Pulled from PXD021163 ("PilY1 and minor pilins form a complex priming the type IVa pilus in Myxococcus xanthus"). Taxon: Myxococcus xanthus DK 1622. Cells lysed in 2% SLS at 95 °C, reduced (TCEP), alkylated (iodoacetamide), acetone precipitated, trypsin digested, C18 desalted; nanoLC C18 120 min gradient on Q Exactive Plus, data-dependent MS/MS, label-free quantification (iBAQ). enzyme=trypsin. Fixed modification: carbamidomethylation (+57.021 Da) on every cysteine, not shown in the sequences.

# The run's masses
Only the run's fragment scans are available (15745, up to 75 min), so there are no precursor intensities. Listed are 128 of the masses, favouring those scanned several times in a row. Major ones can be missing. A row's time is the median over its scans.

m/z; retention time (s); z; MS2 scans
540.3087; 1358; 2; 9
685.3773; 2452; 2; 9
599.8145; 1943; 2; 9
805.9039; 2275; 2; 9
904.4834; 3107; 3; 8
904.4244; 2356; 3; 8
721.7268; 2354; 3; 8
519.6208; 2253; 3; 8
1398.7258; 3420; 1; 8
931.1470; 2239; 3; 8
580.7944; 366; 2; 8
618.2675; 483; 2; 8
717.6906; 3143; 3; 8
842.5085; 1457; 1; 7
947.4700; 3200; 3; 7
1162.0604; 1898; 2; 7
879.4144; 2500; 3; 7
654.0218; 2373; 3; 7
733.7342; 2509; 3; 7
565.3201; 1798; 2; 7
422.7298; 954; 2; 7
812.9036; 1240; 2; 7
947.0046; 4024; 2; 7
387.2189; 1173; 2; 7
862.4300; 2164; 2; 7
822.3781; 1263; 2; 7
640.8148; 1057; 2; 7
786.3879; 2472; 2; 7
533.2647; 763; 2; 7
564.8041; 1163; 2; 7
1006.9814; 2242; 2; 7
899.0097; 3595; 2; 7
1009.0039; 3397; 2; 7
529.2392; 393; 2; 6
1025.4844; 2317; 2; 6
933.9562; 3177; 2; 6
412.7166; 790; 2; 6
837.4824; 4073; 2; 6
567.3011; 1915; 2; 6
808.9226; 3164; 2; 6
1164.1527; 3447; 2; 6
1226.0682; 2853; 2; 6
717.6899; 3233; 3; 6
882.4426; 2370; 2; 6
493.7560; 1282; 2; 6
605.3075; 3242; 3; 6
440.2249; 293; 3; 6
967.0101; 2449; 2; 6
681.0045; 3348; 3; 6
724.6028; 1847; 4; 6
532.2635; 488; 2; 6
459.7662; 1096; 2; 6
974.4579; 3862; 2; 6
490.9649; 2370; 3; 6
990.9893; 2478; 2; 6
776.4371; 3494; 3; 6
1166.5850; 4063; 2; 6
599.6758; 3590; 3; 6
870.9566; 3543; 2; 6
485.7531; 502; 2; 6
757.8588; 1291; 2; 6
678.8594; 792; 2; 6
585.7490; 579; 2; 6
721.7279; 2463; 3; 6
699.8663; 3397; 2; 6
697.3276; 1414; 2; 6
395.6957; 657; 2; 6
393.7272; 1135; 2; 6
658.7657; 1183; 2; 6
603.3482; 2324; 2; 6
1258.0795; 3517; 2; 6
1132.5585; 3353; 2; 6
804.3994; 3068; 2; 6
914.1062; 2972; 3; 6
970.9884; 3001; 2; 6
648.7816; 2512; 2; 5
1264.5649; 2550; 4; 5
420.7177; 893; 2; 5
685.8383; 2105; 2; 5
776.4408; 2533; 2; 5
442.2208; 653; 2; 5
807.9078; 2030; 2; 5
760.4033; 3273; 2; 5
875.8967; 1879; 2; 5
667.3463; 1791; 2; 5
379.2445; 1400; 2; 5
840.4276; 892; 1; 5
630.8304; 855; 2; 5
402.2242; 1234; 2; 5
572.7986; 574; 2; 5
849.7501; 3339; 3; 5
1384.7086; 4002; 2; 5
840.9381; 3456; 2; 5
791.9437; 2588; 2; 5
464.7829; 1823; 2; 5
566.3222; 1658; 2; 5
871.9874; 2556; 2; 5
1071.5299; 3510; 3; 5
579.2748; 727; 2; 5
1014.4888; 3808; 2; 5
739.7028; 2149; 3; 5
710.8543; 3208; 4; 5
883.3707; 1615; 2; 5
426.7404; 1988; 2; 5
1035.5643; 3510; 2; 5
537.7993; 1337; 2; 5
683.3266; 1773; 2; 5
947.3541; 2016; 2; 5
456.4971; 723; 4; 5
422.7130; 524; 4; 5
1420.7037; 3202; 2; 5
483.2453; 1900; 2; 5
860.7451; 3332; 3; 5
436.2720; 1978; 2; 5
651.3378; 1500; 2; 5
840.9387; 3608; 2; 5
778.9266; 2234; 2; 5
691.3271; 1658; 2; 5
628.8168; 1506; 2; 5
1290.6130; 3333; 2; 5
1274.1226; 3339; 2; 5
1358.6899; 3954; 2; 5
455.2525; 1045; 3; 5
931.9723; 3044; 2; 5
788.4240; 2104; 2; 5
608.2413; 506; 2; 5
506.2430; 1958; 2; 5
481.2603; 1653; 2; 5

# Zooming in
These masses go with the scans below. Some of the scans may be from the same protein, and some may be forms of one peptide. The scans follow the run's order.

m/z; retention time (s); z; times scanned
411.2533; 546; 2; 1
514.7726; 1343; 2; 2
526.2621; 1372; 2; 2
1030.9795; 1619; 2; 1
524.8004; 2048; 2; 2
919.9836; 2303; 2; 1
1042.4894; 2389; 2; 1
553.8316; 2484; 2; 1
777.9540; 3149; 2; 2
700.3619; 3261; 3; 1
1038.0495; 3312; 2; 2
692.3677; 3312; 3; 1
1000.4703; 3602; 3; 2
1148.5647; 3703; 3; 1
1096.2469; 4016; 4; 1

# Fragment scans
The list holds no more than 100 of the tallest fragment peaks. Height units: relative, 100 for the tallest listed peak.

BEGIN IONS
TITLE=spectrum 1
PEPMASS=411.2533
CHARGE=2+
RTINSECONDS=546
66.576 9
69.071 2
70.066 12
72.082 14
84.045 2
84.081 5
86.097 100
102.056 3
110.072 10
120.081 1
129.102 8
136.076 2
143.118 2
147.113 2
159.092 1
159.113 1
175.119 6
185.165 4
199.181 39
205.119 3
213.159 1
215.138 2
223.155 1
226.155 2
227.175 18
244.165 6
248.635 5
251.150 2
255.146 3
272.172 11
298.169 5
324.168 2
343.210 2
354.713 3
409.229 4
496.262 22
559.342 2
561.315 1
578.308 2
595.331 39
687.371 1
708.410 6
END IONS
Ions assigned: 70.066 [immonium P]; 72.082 [immonium V]; 86.097 [immonium L/I]; 110.072 [immonium H]; 175.119 [y1]; 185.165 [int(LV-28)]; 199.181 [a2]; 213.159 [int(LV)]; 227.175 [b2]; 248.635 [y4^2]; 255.146 [y2-17]; 272.172 [y2]; 298.169 [y5^2]; 324.168 [int(VSH)]; 354.713 [y6^2]; 409.229 [y3]; 496.262 [y4]; 578.308 [y5-17]; 595.331 [y5]; 708.410 [y6]
First choice: LLVSHPR, 0.99

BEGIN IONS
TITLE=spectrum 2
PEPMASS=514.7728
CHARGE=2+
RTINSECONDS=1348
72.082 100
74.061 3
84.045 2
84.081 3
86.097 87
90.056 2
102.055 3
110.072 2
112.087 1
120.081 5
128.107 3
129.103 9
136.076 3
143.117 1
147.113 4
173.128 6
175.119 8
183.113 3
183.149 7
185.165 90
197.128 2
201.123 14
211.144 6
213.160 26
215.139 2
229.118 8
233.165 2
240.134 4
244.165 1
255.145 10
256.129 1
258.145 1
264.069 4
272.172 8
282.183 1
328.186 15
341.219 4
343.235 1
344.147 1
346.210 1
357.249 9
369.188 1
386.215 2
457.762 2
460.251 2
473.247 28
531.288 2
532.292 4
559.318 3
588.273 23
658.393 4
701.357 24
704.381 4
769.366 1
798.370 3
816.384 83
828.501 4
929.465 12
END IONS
Ions assigned: 72.082 [immonium V]; 86.097 [immonium L/I]; 112.087 [immonium R-17]; 175.119 [y1]; 185.165 [a2]; 201.123 [int(LD-28)]; 213.160 [b2]; 229.118 [int(LD)]; 255.145 [y2-17]; 272.172 [y2]; 328.186 [b3]; 344.147 [int(DLD)]; 369.188 [y3-17]; 386.215 [y3]; 473.247 [y4]; 588.273 [y5]; 701.357 [y6]; 798.370 [y7-18]; 816.384 [y7]; 929.465 [y8]
First choice: VLDLDSNPR, 0.99

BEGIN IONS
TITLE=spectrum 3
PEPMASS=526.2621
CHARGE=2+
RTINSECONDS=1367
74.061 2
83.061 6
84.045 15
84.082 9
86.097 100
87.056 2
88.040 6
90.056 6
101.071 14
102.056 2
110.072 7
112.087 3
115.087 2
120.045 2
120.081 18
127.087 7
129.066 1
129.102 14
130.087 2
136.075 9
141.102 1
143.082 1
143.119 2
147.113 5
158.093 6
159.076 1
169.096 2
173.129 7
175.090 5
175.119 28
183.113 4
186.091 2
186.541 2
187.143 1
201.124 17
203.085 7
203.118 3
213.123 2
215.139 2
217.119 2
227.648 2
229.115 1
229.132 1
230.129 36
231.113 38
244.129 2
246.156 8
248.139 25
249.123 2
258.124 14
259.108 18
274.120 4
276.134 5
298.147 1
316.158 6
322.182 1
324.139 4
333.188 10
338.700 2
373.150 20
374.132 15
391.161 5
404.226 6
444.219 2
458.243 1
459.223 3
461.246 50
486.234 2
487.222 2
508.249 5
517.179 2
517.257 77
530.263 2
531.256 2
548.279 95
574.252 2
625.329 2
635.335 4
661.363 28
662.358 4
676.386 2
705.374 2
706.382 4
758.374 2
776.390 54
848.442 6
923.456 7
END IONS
Ions assigned: 84.045 [immonium Q-17]; 86.097 [immonium L/I]; 88.040 [immonium D]; 101.071 [a1]; 112.087 [immonium R-17]; 120.081 [immonium F]; 129.066 [int(GA)]; 158.093 [y1-17]; 159.076 [int(AS)]; 173.129 [int(LS-28)]; 175.119 [y1]; 183.113 [int(LS-18)]; 201.124 [int(LS)]; 229.132 [y2-17]; 246.156 [y2]; 248.139 [a2]; 258.124 [b2-18]; 259.108 [b2-17]; 276.134 [b2]; 316.158 [y3-17]; 322.182 [y7-18^2]; 333.188 [y3]; 373.150 [b3-18]; 374.132 [b3-17]; 391.161 [b3]; 404.226 [y4]; 444.219 [y5-17]; 461.246 [y5]; 486.234 [b4-18]; 487.222 [b4-17]; 517.257 [precursor-18^2]; 530.263 [y6-18]; 531.256 [y6-17]; 548.279 [y6]; 574.252 [b5-17]; 661.363 [y7]; 758.374 [y8-18]; 776.390 [y8]; 923.456 [y9]
First choice: QFDLSGASAR, 0.99

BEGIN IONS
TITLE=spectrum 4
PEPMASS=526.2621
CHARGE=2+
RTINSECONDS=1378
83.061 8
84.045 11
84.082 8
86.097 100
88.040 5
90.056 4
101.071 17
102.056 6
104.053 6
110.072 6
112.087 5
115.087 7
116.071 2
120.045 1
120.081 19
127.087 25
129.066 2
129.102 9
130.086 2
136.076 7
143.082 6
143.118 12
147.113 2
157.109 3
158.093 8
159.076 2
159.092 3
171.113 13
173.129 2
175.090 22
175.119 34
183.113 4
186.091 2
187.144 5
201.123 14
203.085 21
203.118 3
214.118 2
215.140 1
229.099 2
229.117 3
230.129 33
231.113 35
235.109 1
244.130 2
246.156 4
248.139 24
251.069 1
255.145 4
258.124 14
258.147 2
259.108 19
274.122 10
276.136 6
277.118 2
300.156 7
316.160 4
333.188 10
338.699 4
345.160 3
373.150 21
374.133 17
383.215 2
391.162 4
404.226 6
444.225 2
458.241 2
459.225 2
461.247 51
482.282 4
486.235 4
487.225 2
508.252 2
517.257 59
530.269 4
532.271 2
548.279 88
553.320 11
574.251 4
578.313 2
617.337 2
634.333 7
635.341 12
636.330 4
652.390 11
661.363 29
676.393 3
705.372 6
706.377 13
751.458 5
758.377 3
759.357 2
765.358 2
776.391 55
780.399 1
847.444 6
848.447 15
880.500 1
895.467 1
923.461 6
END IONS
The same precursor as scan 3 and at about the same time. Recurring here: that scan's y2, y3, y4, y5, y6, y7, y8 and y9.
Ions assigned: 84.045 [immonium Q-17]; 86.097 [immonium L/I]; 88.040 [immonium D]; 101.071 [a1]; 112.087 [immonium R-17]; 120.081 [immonium F]; 129.066 [int(GA)]; 157.109 [y1-18]; 158.093 [y1-17]; 159.076 [int(AS)]; 173.129 [int(LS-28)]; 175.119 [y1]; 183.113 [int(LS-18)]; 201.123 [int(LS)]; 229.117 [int(DL)]; 246.156 [y2]; 248.139 [a2]; 258.124 [b2-18]; 258.147 [int(LSG)]; 259.108 [b2-17]; 276.136 [b2]; 316.160 [y3-17]; 333.188 [y3]; 373.150 [b3-18]; 374.133 [b3-17]; 391.162 [b3]; 404.226 [y4]; 444.225 [y5-17]; 461.247 [y5]; 486.235 [b4-18]; 517.257 [precursor-18^2]; 530.269 [y6-18]; 548.279 [y6]; 574.251 [b5-17]; 661.363 [y7]; 758.377 [y8-18]; 759.357 [y8-17]; 776.391 [y8]; 923.461 [y9]
First choice: QFDLSGASAR, 0.99

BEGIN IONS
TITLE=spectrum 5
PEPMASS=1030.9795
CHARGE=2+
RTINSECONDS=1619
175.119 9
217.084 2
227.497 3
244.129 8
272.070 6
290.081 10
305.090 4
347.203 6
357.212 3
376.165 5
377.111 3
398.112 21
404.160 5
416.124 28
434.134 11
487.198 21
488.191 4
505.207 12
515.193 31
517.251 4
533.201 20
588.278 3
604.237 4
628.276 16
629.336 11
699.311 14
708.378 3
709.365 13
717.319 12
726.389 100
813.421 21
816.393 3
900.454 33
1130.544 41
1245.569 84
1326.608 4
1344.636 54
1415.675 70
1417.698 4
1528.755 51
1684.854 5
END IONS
Ions assigned: 175.119 [y1]; 217.084 [int(DT)]; 244.129 [int(SGV)]; 272.070 [b2-18]; 290.081 [b2]; 305.090 [int(CSG)]; 347.203 [y3]; 357.212 [int(SGVL)]; 377.111 [b3]; 404.160 [int(CSGV)]; 416.124 [b4-18]; 434.134 [b4]; 505.207 [a5]; 515.193 [b5-18]; 533.201 [b5]; 628.276 [b6-18]; 629.336 [y6]; 699.311 [b7-18]; 708.378 [y7-18]; 709.365 [y7-17]; 717.319 [b7]; 726.389 [y7]; 813.421 [y8]; 816.393 [b8]; 900.454 [y9]; 1130.544 [y11]; 1245.569 [y12]; 1344.636 [y13]; 1415.675 [y14]; 1528.755 [y15]; 1684.854 [y17]
First choice: ECSGVLAVDTESSPPGQTAR, 0.99

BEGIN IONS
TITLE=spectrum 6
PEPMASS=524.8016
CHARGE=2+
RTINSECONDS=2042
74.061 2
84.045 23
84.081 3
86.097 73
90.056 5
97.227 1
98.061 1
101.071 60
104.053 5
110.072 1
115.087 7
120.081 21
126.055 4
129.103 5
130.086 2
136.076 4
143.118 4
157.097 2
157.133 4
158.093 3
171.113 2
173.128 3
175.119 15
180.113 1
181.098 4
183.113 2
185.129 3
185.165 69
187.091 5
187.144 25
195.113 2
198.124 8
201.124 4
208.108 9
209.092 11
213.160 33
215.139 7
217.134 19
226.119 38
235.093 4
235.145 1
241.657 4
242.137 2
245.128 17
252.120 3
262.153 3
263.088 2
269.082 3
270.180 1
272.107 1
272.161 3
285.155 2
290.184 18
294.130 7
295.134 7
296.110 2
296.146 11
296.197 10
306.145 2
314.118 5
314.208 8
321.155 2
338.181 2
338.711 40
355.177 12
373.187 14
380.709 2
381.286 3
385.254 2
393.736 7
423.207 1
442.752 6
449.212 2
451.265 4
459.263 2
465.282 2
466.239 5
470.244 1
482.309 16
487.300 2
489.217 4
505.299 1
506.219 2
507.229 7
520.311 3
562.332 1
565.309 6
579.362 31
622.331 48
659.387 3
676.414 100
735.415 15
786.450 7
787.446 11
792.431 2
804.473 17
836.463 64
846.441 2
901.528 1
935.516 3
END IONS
Ions assigned: 84.045 [immonium Q-17]; 86.097 [immonium L/I]; 101.071 [immonium Q]; 120.081 [immonium F]; 158.093 [y1-17]; 175.119 [y1]; 195.113 [int(PP)]; 198.124 [int(PQ-28)]; 217.134 [a2]; 226.119 [int(PQ)]; 241.657 [y4^2]; 245.128 [b2]; 290.184 [y5^2]; 338.711 [y6^2]; 355.177 [b3-18]; 373.187 [b3]; 385.254 [y3]; 442.752 [y8-17^2]; 451.265 [y8^2]; 465.282 [y4-17]; 470.244 [b4]; 482.309 [y4]; 562.332 [y5-17]; 579.362 [y5]; 659.387 [y6-17]; 676.414 [y6]; 787.446 [y7-17]; 804.473 [y7]; 901.528 [y8]
First choice: FPQPPPPLR, 0.99
Another precursor seems to contribute: LVTLGVQYR (2+), giving 213.160 [b2]; 314.208 [b3]; 338.181 [y2]; 466.239 [y3]; 565.309 [y4]; 622.331 [y5]; 735.415 [y6]; 836.463 [y7]

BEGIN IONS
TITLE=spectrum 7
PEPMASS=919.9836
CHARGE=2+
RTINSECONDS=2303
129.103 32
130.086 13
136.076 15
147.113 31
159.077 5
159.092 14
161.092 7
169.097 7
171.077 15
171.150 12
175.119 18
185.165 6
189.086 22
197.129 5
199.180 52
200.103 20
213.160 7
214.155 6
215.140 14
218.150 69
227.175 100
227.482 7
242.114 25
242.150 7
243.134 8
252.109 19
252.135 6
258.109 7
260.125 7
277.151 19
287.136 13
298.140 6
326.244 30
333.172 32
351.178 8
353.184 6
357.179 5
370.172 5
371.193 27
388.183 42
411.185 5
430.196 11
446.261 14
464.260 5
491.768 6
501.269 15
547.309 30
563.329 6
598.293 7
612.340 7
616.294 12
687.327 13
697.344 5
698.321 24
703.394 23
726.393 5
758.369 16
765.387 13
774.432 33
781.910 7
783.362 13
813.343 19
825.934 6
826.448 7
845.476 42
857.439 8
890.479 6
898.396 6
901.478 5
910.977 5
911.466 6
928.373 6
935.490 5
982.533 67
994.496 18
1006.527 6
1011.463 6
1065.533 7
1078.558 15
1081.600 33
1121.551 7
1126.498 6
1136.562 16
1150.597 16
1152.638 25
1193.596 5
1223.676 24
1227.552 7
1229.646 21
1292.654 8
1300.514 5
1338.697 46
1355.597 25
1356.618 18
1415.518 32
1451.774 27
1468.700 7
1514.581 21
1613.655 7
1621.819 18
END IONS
Ions assigned: 129.103 [y1-18]; 130.086 [y1-17]; 147.113 [y1]; 159.077 [int(SA)]; 161.092 [a2]; 171.077 [b2-18]; 189.086 [b2]; 197.129 [int(TL-18)]; 200.103 [int(AQ)]; 214.155 [int(QL-28)]; 215.140 [int(TL)]; 218.150 [y2]; 242.114 [b3-18]; 242.150 [int(QL)]; 258.109 [int(DAA)]; 260.125 [b3]; 287.136 [int(SAQ)]; 333.172 [y3]; 357.179 [int(QLD)]; 370.172 [b4-18]; 371.193 [int(LDAA)]; 388.183 [b4]; 446.261 [y4]; 491.768 [y10^2]; 501.269 [b5]; 547.309 [y5]; 598.293 [b6-18]; 612.340 [y13^2]; 616.294 [b6]; 687.327 [b7]; 697.344 [b15^2]; 703.394 [y7]; 726.393 [y15^2]; 758.369 [b8]; 774.432 [y8]; 781.910 [y16-17^2]; 825.934 [y17^2]; 845.476 [y9]; 857.439 [b9]; 910.977 [precursor-18^2]; 911.466 [precursor-17^2]; 982.533 [y10]; 994.496 [b10]; 1065.533 [b11]; 1081.600 [y11]; 1136.562 [b12]; 1152.638 [y12]; 1193.596 [b13]; 1223.676 [y13]; 1292.654 [b14]; 1338.697 [y14]; 1451.774 [y15]; 1621.819 [b17]
First choice: TSAQLDAAVHAAGVTLDAK, 0.99
Another precursor seems to contribute: HNVLVVASASPTLTHPSQLTAQELSR (3+), giving 175.119 [y1]; 252.109 [b2]; 351.178 [b3]; 464.260 [b4]; 563.329 [b5]; 1229.646 [y11]

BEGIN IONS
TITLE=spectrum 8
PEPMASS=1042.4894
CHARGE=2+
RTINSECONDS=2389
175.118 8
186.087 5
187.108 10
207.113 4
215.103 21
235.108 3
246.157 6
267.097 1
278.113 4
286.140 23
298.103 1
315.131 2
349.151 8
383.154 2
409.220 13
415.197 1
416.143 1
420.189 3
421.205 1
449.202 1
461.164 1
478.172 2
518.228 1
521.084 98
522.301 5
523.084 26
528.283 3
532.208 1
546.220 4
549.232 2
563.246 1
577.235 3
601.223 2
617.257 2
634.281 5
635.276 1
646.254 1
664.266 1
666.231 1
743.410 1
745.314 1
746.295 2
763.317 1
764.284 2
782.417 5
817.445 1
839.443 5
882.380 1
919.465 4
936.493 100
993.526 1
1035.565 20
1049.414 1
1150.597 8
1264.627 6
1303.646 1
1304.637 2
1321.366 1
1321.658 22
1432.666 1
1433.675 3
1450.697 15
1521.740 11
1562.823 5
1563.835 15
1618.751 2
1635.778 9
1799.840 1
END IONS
Ions assigned: 175.118 [y1]; 186.087 [int(NA)]; 187.108 [a2]; 207.113 [int(AY-28)]; 215.103 [b2]; 235.108 [int(AY)]; 246.157 [y2]; 278.113 [int(YN)]; 286.140 [b3]; 315.131 [int(NAE)]; 349.151 [int(AYN)]; 409.220 [y3]; 415.197 [int(PGPY)]; 416.143 [int(EGND)]; 420.189 [int(AYNA)]; 449.202 [b4]; 522.301 [y4]; 528.283 [int(PGPYI)]; 546.220 [b5-17]; 563.246 [b5]; 617.257 [b6-17]; 634.281 [b6]; 745.314 [b7-18]; 746.295 [b7-17]; 763.317 [b7]; 782.417 [y6]; 839.443 [y7]; 919.465 [y8-17]; 936.493 [y8]; 1035.565 [y9]; 1049.414 [b10]; 1150.597 [y10]; 1264.627 [y11]; 1303.646 [y12-18]; 1304.637 [y12-17]; 1321.658 [y12]; 1432.666 [y13-18]; 1433.675 [y13-17]; 1450.697 [y13]; 1521.740 [y14]; 1618.751 [y15-17]; 1635.778 [y15]
First choice: DVAYNAEGNDVPGPYIYAR, 0.99

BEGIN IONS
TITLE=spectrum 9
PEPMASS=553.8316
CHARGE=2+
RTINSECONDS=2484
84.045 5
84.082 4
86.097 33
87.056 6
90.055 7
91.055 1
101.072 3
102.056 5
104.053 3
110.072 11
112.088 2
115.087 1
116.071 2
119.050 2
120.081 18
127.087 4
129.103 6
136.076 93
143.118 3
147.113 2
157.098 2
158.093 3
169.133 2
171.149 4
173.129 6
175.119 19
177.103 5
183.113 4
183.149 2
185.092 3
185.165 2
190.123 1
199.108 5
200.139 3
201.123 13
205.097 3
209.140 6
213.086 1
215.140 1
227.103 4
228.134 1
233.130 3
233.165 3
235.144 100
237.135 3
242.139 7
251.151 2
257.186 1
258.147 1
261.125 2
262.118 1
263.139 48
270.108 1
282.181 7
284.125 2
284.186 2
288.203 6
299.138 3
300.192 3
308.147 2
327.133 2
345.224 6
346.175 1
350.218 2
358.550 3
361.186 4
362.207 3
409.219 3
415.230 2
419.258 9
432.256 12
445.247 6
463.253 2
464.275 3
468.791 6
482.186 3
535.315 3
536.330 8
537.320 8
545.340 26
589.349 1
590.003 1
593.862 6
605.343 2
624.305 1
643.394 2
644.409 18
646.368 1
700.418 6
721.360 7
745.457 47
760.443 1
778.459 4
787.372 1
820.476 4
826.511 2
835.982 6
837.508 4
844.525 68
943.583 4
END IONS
Ions assigned: 86.097 [immonium L/I]; 112.088 [immonium R-17]; 136.076 [immonium Y]; 158.093 [y1-17]; 173.129 [int(VT-28)]; 175.119 [y1]; 183.113 [int(VT-18)]; 201.123 [int(VT)]; 235.144 [a2]; 258.147 [int(ISG)]; 263.139 [b2]; 282.181 [int(VVT-18)]; 288.203 [y2]; 300.192 [int(VVT)]; 345.224 [y3]; 362.207 [b3]; 415.230 [y4-17]; 432.256 [y4]; 445.247 [b4-18]; 463.253 [b4]; 545.340 [y5]; 644.409 [y6]; 745.457 [y7]; 826.511 [y8-18]; 844.525 [y8]
First choice: YVVTVISGIR, 0.99

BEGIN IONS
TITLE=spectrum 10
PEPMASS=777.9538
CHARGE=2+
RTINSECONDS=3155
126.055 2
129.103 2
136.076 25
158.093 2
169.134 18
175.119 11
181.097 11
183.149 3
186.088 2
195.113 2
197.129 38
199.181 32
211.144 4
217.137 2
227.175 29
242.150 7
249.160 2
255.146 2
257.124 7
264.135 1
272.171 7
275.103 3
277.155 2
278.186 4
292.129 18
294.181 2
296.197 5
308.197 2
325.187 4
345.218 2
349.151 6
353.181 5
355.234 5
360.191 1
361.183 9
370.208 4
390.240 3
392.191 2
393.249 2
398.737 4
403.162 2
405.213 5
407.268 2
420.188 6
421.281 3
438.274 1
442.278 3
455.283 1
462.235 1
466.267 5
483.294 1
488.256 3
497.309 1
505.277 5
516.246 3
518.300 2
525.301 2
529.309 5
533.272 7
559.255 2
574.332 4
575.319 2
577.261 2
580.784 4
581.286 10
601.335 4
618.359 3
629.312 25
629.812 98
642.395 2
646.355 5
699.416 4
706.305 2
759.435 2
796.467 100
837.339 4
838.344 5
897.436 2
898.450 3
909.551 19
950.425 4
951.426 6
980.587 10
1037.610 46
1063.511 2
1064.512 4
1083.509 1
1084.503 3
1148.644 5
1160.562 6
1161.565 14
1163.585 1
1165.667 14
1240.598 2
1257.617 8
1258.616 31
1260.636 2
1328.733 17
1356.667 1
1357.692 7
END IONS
Ions assigned: 136.076 [immonium Y]; 158.093 [y1-17]; 175.119 [y1]; 183.149 [int(LP-28)]; 186.088 [int(QG)]; 199.181 [a2]; 211.144 [int(LP)]; 227.175 [b2]; 242.150 [int(GAL)]; 249.160 [int(IY-28)]; 255.146 [y2-17]; 257.124 [int(QGA)]; 264.135 [int(YQ-28)]; 272.171 [y2]; 277.155 [int(IY)]; 292.129 [int(YQ)]; 349.151 [int(YQG)]; 370.208 [int(QGAL)]; 390.240 [b3]; 398.737 [y8^2]; 405.213 [int(IYQ)]; 420.188 [int(YQGA)]; 442.278 [y4]; 455.283 [y9^2]; 462.235 [int(IYQG)]; 518.300 [b4]; 525.301 [int(PGLSGL)]; 529.309 [y5]; 574.332 [y12-18^2]; 575.319 [b5]; 618.359 [a6]; 642.395 [y6]; 646.355 [b6]; 699.416 [y7]; 759.435 [b7]; 796.467 [y8]; 909.551 [y9]; 980.587 [y10]; 1037.610 [y11]; 1148.644 [y12-17]; 1165.667 [y12]; 1328.733 [y13]
First choice: IIYQGALPGLSGLPR, 0.99
Another precursor seems to contribute: VPVPPLLMETDADR (2+), giving 197.129 [b2]; 296.197 [b3]; 361.183 [y3]; 393.249 [b4]; 577.261 [y5]; 706.305 [y6]; 837.339 [y7]; 950.425 [y8]; 1063.511 [y9]; 1160.562 [y10]; 1257.617 [y11]

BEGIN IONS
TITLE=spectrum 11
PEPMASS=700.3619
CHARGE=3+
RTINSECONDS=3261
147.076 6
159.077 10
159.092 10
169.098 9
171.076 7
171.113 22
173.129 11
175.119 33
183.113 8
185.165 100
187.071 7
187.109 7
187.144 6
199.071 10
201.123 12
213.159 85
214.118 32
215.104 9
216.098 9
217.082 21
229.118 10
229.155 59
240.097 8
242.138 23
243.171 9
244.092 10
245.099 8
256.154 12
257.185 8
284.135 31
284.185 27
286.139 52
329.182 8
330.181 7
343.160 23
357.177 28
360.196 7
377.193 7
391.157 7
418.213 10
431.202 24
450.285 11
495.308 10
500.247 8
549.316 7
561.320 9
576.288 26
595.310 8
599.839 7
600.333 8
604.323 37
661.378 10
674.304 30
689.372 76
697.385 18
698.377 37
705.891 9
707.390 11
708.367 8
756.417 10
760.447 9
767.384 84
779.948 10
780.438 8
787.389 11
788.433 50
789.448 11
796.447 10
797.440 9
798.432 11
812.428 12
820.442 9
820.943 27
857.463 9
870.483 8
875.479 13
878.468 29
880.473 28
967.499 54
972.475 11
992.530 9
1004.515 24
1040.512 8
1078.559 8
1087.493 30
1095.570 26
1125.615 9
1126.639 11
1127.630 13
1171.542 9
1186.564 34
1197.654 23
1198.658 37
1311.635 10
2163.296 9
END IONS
Ions assigned: 175.119 [y1]; 329.182 [int(QSL)]; 377.193 [y3]; 418.213 [b3]; 576.288 [b5]; 604.323 [y5]; 661.378 [a6]; 689.372 [b6]; 760.447 [a7]; 767.384 [y6]; 788.433 [b7]; 857.463 [b8-18]; 875.479 [b8]; 880.473 [y7]; 967.499 [y8]; 1004.515 [b9]; 1095.570 [y9]; 1311.635 [y11]
First choice: RNFTGLVSEQSLYNLMAR, 0.99

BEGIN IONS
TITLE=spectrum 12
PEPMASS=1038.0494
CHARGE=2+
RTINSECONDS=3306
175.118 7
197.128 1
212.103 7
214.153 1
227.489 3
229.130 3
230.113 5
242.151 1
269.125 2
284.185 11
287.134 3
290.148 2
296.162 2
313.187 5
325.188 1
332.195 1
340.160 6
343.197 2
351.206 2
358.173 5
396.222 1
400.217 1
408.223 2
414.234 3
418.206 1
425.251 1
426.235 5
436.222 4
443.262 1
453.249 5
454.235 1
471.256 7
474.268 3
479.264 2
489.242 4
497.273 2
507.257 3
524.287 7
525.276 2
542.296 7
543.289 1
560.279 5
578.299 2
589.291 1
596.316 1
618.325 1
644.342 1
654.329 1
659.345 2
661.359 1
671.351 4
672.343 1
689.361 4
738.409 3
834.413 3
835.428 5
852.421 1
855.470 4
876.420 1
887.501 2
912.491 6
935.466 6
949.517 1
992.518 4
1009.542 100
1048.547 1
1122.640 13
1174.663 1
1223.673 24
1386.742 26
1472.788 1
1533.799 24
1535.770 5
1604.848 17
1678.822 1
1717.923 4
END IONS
Ions assigned: 175.118 [y1]; 197.128 [int(PV)]; 212.103 [b3-18]; 214.153 [int(QL-28)]; 230.113 [b3]; 242.151 [int(QL)]; 269.125 [int(GTQ-18)]; 287.134 [int(GTQ)]; 290.148 [y2]; 313.187 [int(QLA)]; 325.188 [int(TQL-18)]; 332.195 [int(LAF)]; 340.160 [b4-18]; 343.197 [int(TQL)]; 358.173 [b4]; 400.217 [int(GTQL)]; 414.234 [int(TQLA)]; 418.206 [y3]; 443.262 [a5]; 453.249 [b5-18]; 454.235 [b5-17]; 471.256 [b5]; 489.242 [y4]; 524.287 [b6-18]; 525.276 [b6-17]; 542.296 [b6]; 560.279 [y5]; 659.345 [y6]; 671.351 [b7-18]; 672.343 [b7-17]; 689.361 [b7]; 834.413 [b8-18]; 852.421 [b8]; 855.470 [y8]; 912.491 [y9]; 935.466 [b9-18]; 992.518 [y10-17]; 1009.542 [y10]; 1048.547 [b10-18]; 1122.640 [y11]; 1223.673 [y12]; 1386.742 [y13]; 1533.799 [y14]; 1604.848 [y15]; 1717.923 [y16]
First choice: AGTQLAFYTLPGPVVAAQDR, 0.99

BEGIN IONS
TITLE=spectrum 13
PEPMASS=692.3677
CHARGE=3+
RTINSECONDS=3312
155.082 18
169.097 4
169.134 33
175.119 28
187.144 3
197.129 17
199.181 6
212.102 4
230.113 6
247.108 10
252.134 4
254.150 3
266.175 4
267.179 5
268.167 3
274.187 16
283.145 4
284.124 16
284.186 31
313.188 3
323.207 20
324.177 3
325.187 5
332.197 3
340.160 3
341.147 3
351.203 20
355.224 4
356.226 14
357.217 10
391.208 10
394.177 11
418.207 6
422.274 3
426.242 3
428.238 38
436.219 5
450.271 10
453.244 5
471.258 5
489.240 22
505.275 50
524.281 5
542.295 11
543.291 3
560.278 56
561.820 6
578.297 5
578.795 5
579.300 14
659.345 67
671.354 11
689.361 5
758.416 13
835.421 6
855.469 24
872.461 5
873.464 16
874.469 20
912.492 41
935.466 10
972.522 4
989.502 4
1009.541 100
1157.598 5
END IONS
Same neutral mass as scan 12, in a different charge state and at about the same time. The peaks in common include scan 12's y1, y3, y4, y5, y6, y8, y9 and y10.
Ions assigned: 155.082 [int(PG)]; 169.134 [int(PV-28)]; 175.119 [y1]; 197.129 [int(PV)]; 212.102 [b3-18]; 230.113 [b3]; 252.134 [int(PGP)]; 254.150 [int(GPV)]; 268.167 [int(LPG)]; 313.188 [int(QLA)]; 332.197 [int(LAF)]; 340.160 [b4-18]; 341.147 [b4-17]; 351.203 [int(PGPV)]; 418.207 [y3]; 428.238 [y8^2]; 450.271 [int(PGPVV)]; 453.244 [b5-18]; 471.258 [b5]; 489.240 [y4]; 505.275 [y10^2]; 524.281 [b6-18]; 542.295 [b6]; 560.278 [y5]; 561.820 [y11^2]; 659.345 [y6]; 671.354 [b7-18]; 689.361 [b7]; 758.416 [y7]; 855.469 [y8]; 912.492 [y9]; 935.466 [b9-18]; 1009.541 [y10]
First choice: AGTQLAFYTLPGPVVAAQDR, 0.99

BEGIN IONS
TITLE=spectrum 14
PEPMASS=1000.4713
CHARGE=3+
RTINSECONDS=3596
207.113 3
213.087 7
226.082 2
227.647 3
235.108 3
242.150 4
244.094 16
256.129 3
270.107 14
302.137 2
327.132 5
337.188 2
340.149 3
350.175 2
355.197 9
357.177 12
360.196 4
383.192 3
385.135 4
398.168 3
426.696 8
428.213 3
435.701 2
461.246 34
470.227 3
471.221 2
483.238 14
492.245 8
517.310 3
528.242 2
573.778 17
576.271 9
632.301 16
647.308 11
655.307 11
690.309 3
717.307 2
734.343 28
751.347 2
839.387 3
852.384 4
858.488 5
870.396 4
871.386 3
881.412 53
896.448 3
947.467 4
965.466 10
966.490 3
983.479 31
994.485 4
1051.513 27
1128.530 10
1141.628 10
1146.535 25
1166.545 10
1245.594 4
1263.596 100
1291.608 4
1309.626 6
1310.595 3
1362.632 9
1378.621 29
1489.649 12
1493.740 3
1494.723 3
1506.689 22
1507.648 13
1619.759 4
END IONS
Ions assigned: 207.113 [int(YA-28)]; 213.087 [int(DP)]; 235.108 [int(YA)]; 242.150 [int(IQ)]; 244.094 [int(QD)]; 256.129 [b3]; 270.107 [int(PDG)]; 327.132 [int(YY)]; 357.177 [int(IQD)]; 360.196 [y4]; 383.192 [int(PDGI)]; 385.135 [int(DPDG)]; 398.168 [int(YYA)]; 428.213 [int(AIQD)]; 461.246 [y5]; 471.221 [b6]; 528.242 [b7]; 576.271 [y6]; 632.301 [y13^2]; 647.308 [y7]; 717.307 [y8-17]; 734.343 [y8]; 751.347 [b10-18]; 852.384 [b11-18]; 870.396 [b11]; 881.412 [y9]; 965.466 [b12-18]; 983.479 [b12]; 994.485 [y10]; 1051.513 [y11]; 1128.530 [b13-18]; 1146.535 [b13]; 1166.545 [y12]; 1245.594 [y13-18]; 1263.596 [y13]; 1291.608 [b14-18]; 1362.632 [b15-18]; 1378.621 [y14]; 1489.649 [y15-17]; 1493.740 [b16]; 1506.689 [y15]; 1619.759 [y16]
First choice: SPAAGSGGPSTLYYAIQDPDGIFSADTGGAR, 0.99

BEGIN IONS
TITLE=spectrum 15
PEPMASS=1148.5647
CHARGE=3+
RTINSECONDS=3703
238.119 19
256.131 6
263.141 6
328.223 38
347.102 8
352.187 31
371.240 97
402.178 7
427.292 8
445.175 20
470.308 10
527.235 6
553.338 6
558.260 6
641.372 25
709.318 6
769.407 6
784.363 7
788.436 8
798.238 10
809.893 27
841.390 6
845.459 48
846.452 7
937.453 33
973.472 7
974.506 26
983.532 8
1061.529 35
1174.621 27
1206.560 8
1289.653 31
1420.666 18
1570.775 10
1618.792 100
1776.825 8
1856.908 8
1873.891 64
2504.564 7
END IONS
Ions assigned: 238.119 [int(PSA-18)]; 256.131 [int(PSA)]; 328.223 [b3]; 347.102 [int(ADC)]; 371.240 [y3]; 402.178 [int(CLQ)]; 427.292 [b4]; 445.175 [int(PTMD)]; 470.308 [y4]; 558.260 [int(PTMDL)]; 641.372 [y6]; 769.407 [b8-18]; 788.436 [y7]; 809.893 [y15^2]; 845.459 [y8]; 937.453 [y18^2]; 974.506 [y9]; 983.532 [b10]; 1061.529 [y10]; 1174.621 [y11]; 1289.653 [y12]; 1420.666 [y13]; 1570.775 [b15]; 1618.792 [y15]; 1776.825 [y17]; 1856.908 [y18-17]; 1873.891 [y18]
First choice: TLLVTDSGPVADCLQPSAPTMDLSEGFGNVPVR, 0.99

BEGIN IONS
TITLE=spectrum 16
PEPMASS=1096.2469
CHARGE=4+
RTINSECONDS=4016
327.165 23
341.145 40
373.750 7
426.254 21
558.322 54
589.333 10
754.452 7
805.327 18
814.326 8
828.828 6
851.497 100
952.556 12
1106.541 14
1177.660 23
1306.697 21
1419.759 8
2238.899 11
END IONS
Ions assigned: 327.165 [int(PQT)]; 426.254 [y8^2]; 558.322 [y5]; 589.333 [y11^2]; 754.452 [y7]; 851.497 [y8]; 952.556 [y9]; 1177.660 [y11]
First choice: DVTGGSSYSIPTEYFFHPDTFYFDDDSNPQTPPVPNLSK, 0.60

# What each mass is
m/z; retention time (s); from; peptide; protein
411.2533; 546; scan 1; LLVSHPR; Lipoprotein (Q1D7R7)
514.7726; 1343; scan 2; VLDLDSNPR; Lipoprotein (Q1D7R7)
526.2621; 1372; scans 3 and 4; QFDLSGASAR; Lipoprotein (Q1D7R7)
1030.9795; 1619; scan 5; ECSGVLAVDTESSPPGQTAR; Lipoprotein (Q1D7R7)
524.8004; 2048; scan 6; FPQPPPPLR; Lipoprotein (Q1D7R7)
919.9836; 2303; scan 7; TSAQLDAAVHAAGVTLDAK; Oxidoreductase aldo/keto reductase family (Q1DEH7)
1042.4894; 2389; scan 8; DVAYNAEGNDVPGPYIYAR; Lipoprotein (Q1D7R7)
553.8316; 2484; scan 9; YVVTVISGIR; Lipoprotein (Q1D7R7)
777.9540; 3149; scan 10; IIYQGALPGLSGLPR; Lipoprotein (Q1D7R7)
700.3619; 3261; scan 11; RNFTGLVSEQSLYNLMAR; Oxidoreductase aldo/keto reductase family (Q1DEH7)
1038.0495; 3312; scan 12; AGTQLAFYTLPGPVVAAQDR; Lipoprotein (Q1D7R7)
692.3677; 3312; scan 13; AGTQLAFYTLPGPVVAAQDR; Lipoprotein (Q1D7R7)
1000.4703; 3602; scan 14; SPAAGSGGPSTLYYAIQDPDGIFSADTGGAR; Lipoprotein (Q1D7R7)
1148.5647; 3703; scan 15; TLLVTDSGPVADCLQPSAPTMDLSEGFGNVPVR; Lipoprotein (Q1D7R7)
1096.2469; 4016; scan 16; DVTGGSSYSIPTEYFFHPDTFYFDDDSNPQTPPVPNLSK (uncertain); Lipoprotein (Q1D7R7), if the peptide is right

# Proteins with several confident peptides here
- Scans 1, 2, 3, 4, 5, 6, 8, 9, 10, 12, 13, 14 and 15: 11 peptides of Lipoprotein (MXAN_3103, Q1D7R7). These scans cover residues 62-70, 96-114, 150-180, 241-280, 309-328, 393-402, 448-462, 595-603, 619-628 and 638-657 of its 694 residues. Scan 16 may belong here too.
- Scans 7 and 11: 2 peptides of Oxidoreductase aldo/keto reductase family (MXAN_0678, Q1DEH7). These scans cover residues 173-190 and 284-302 of its 323 residues.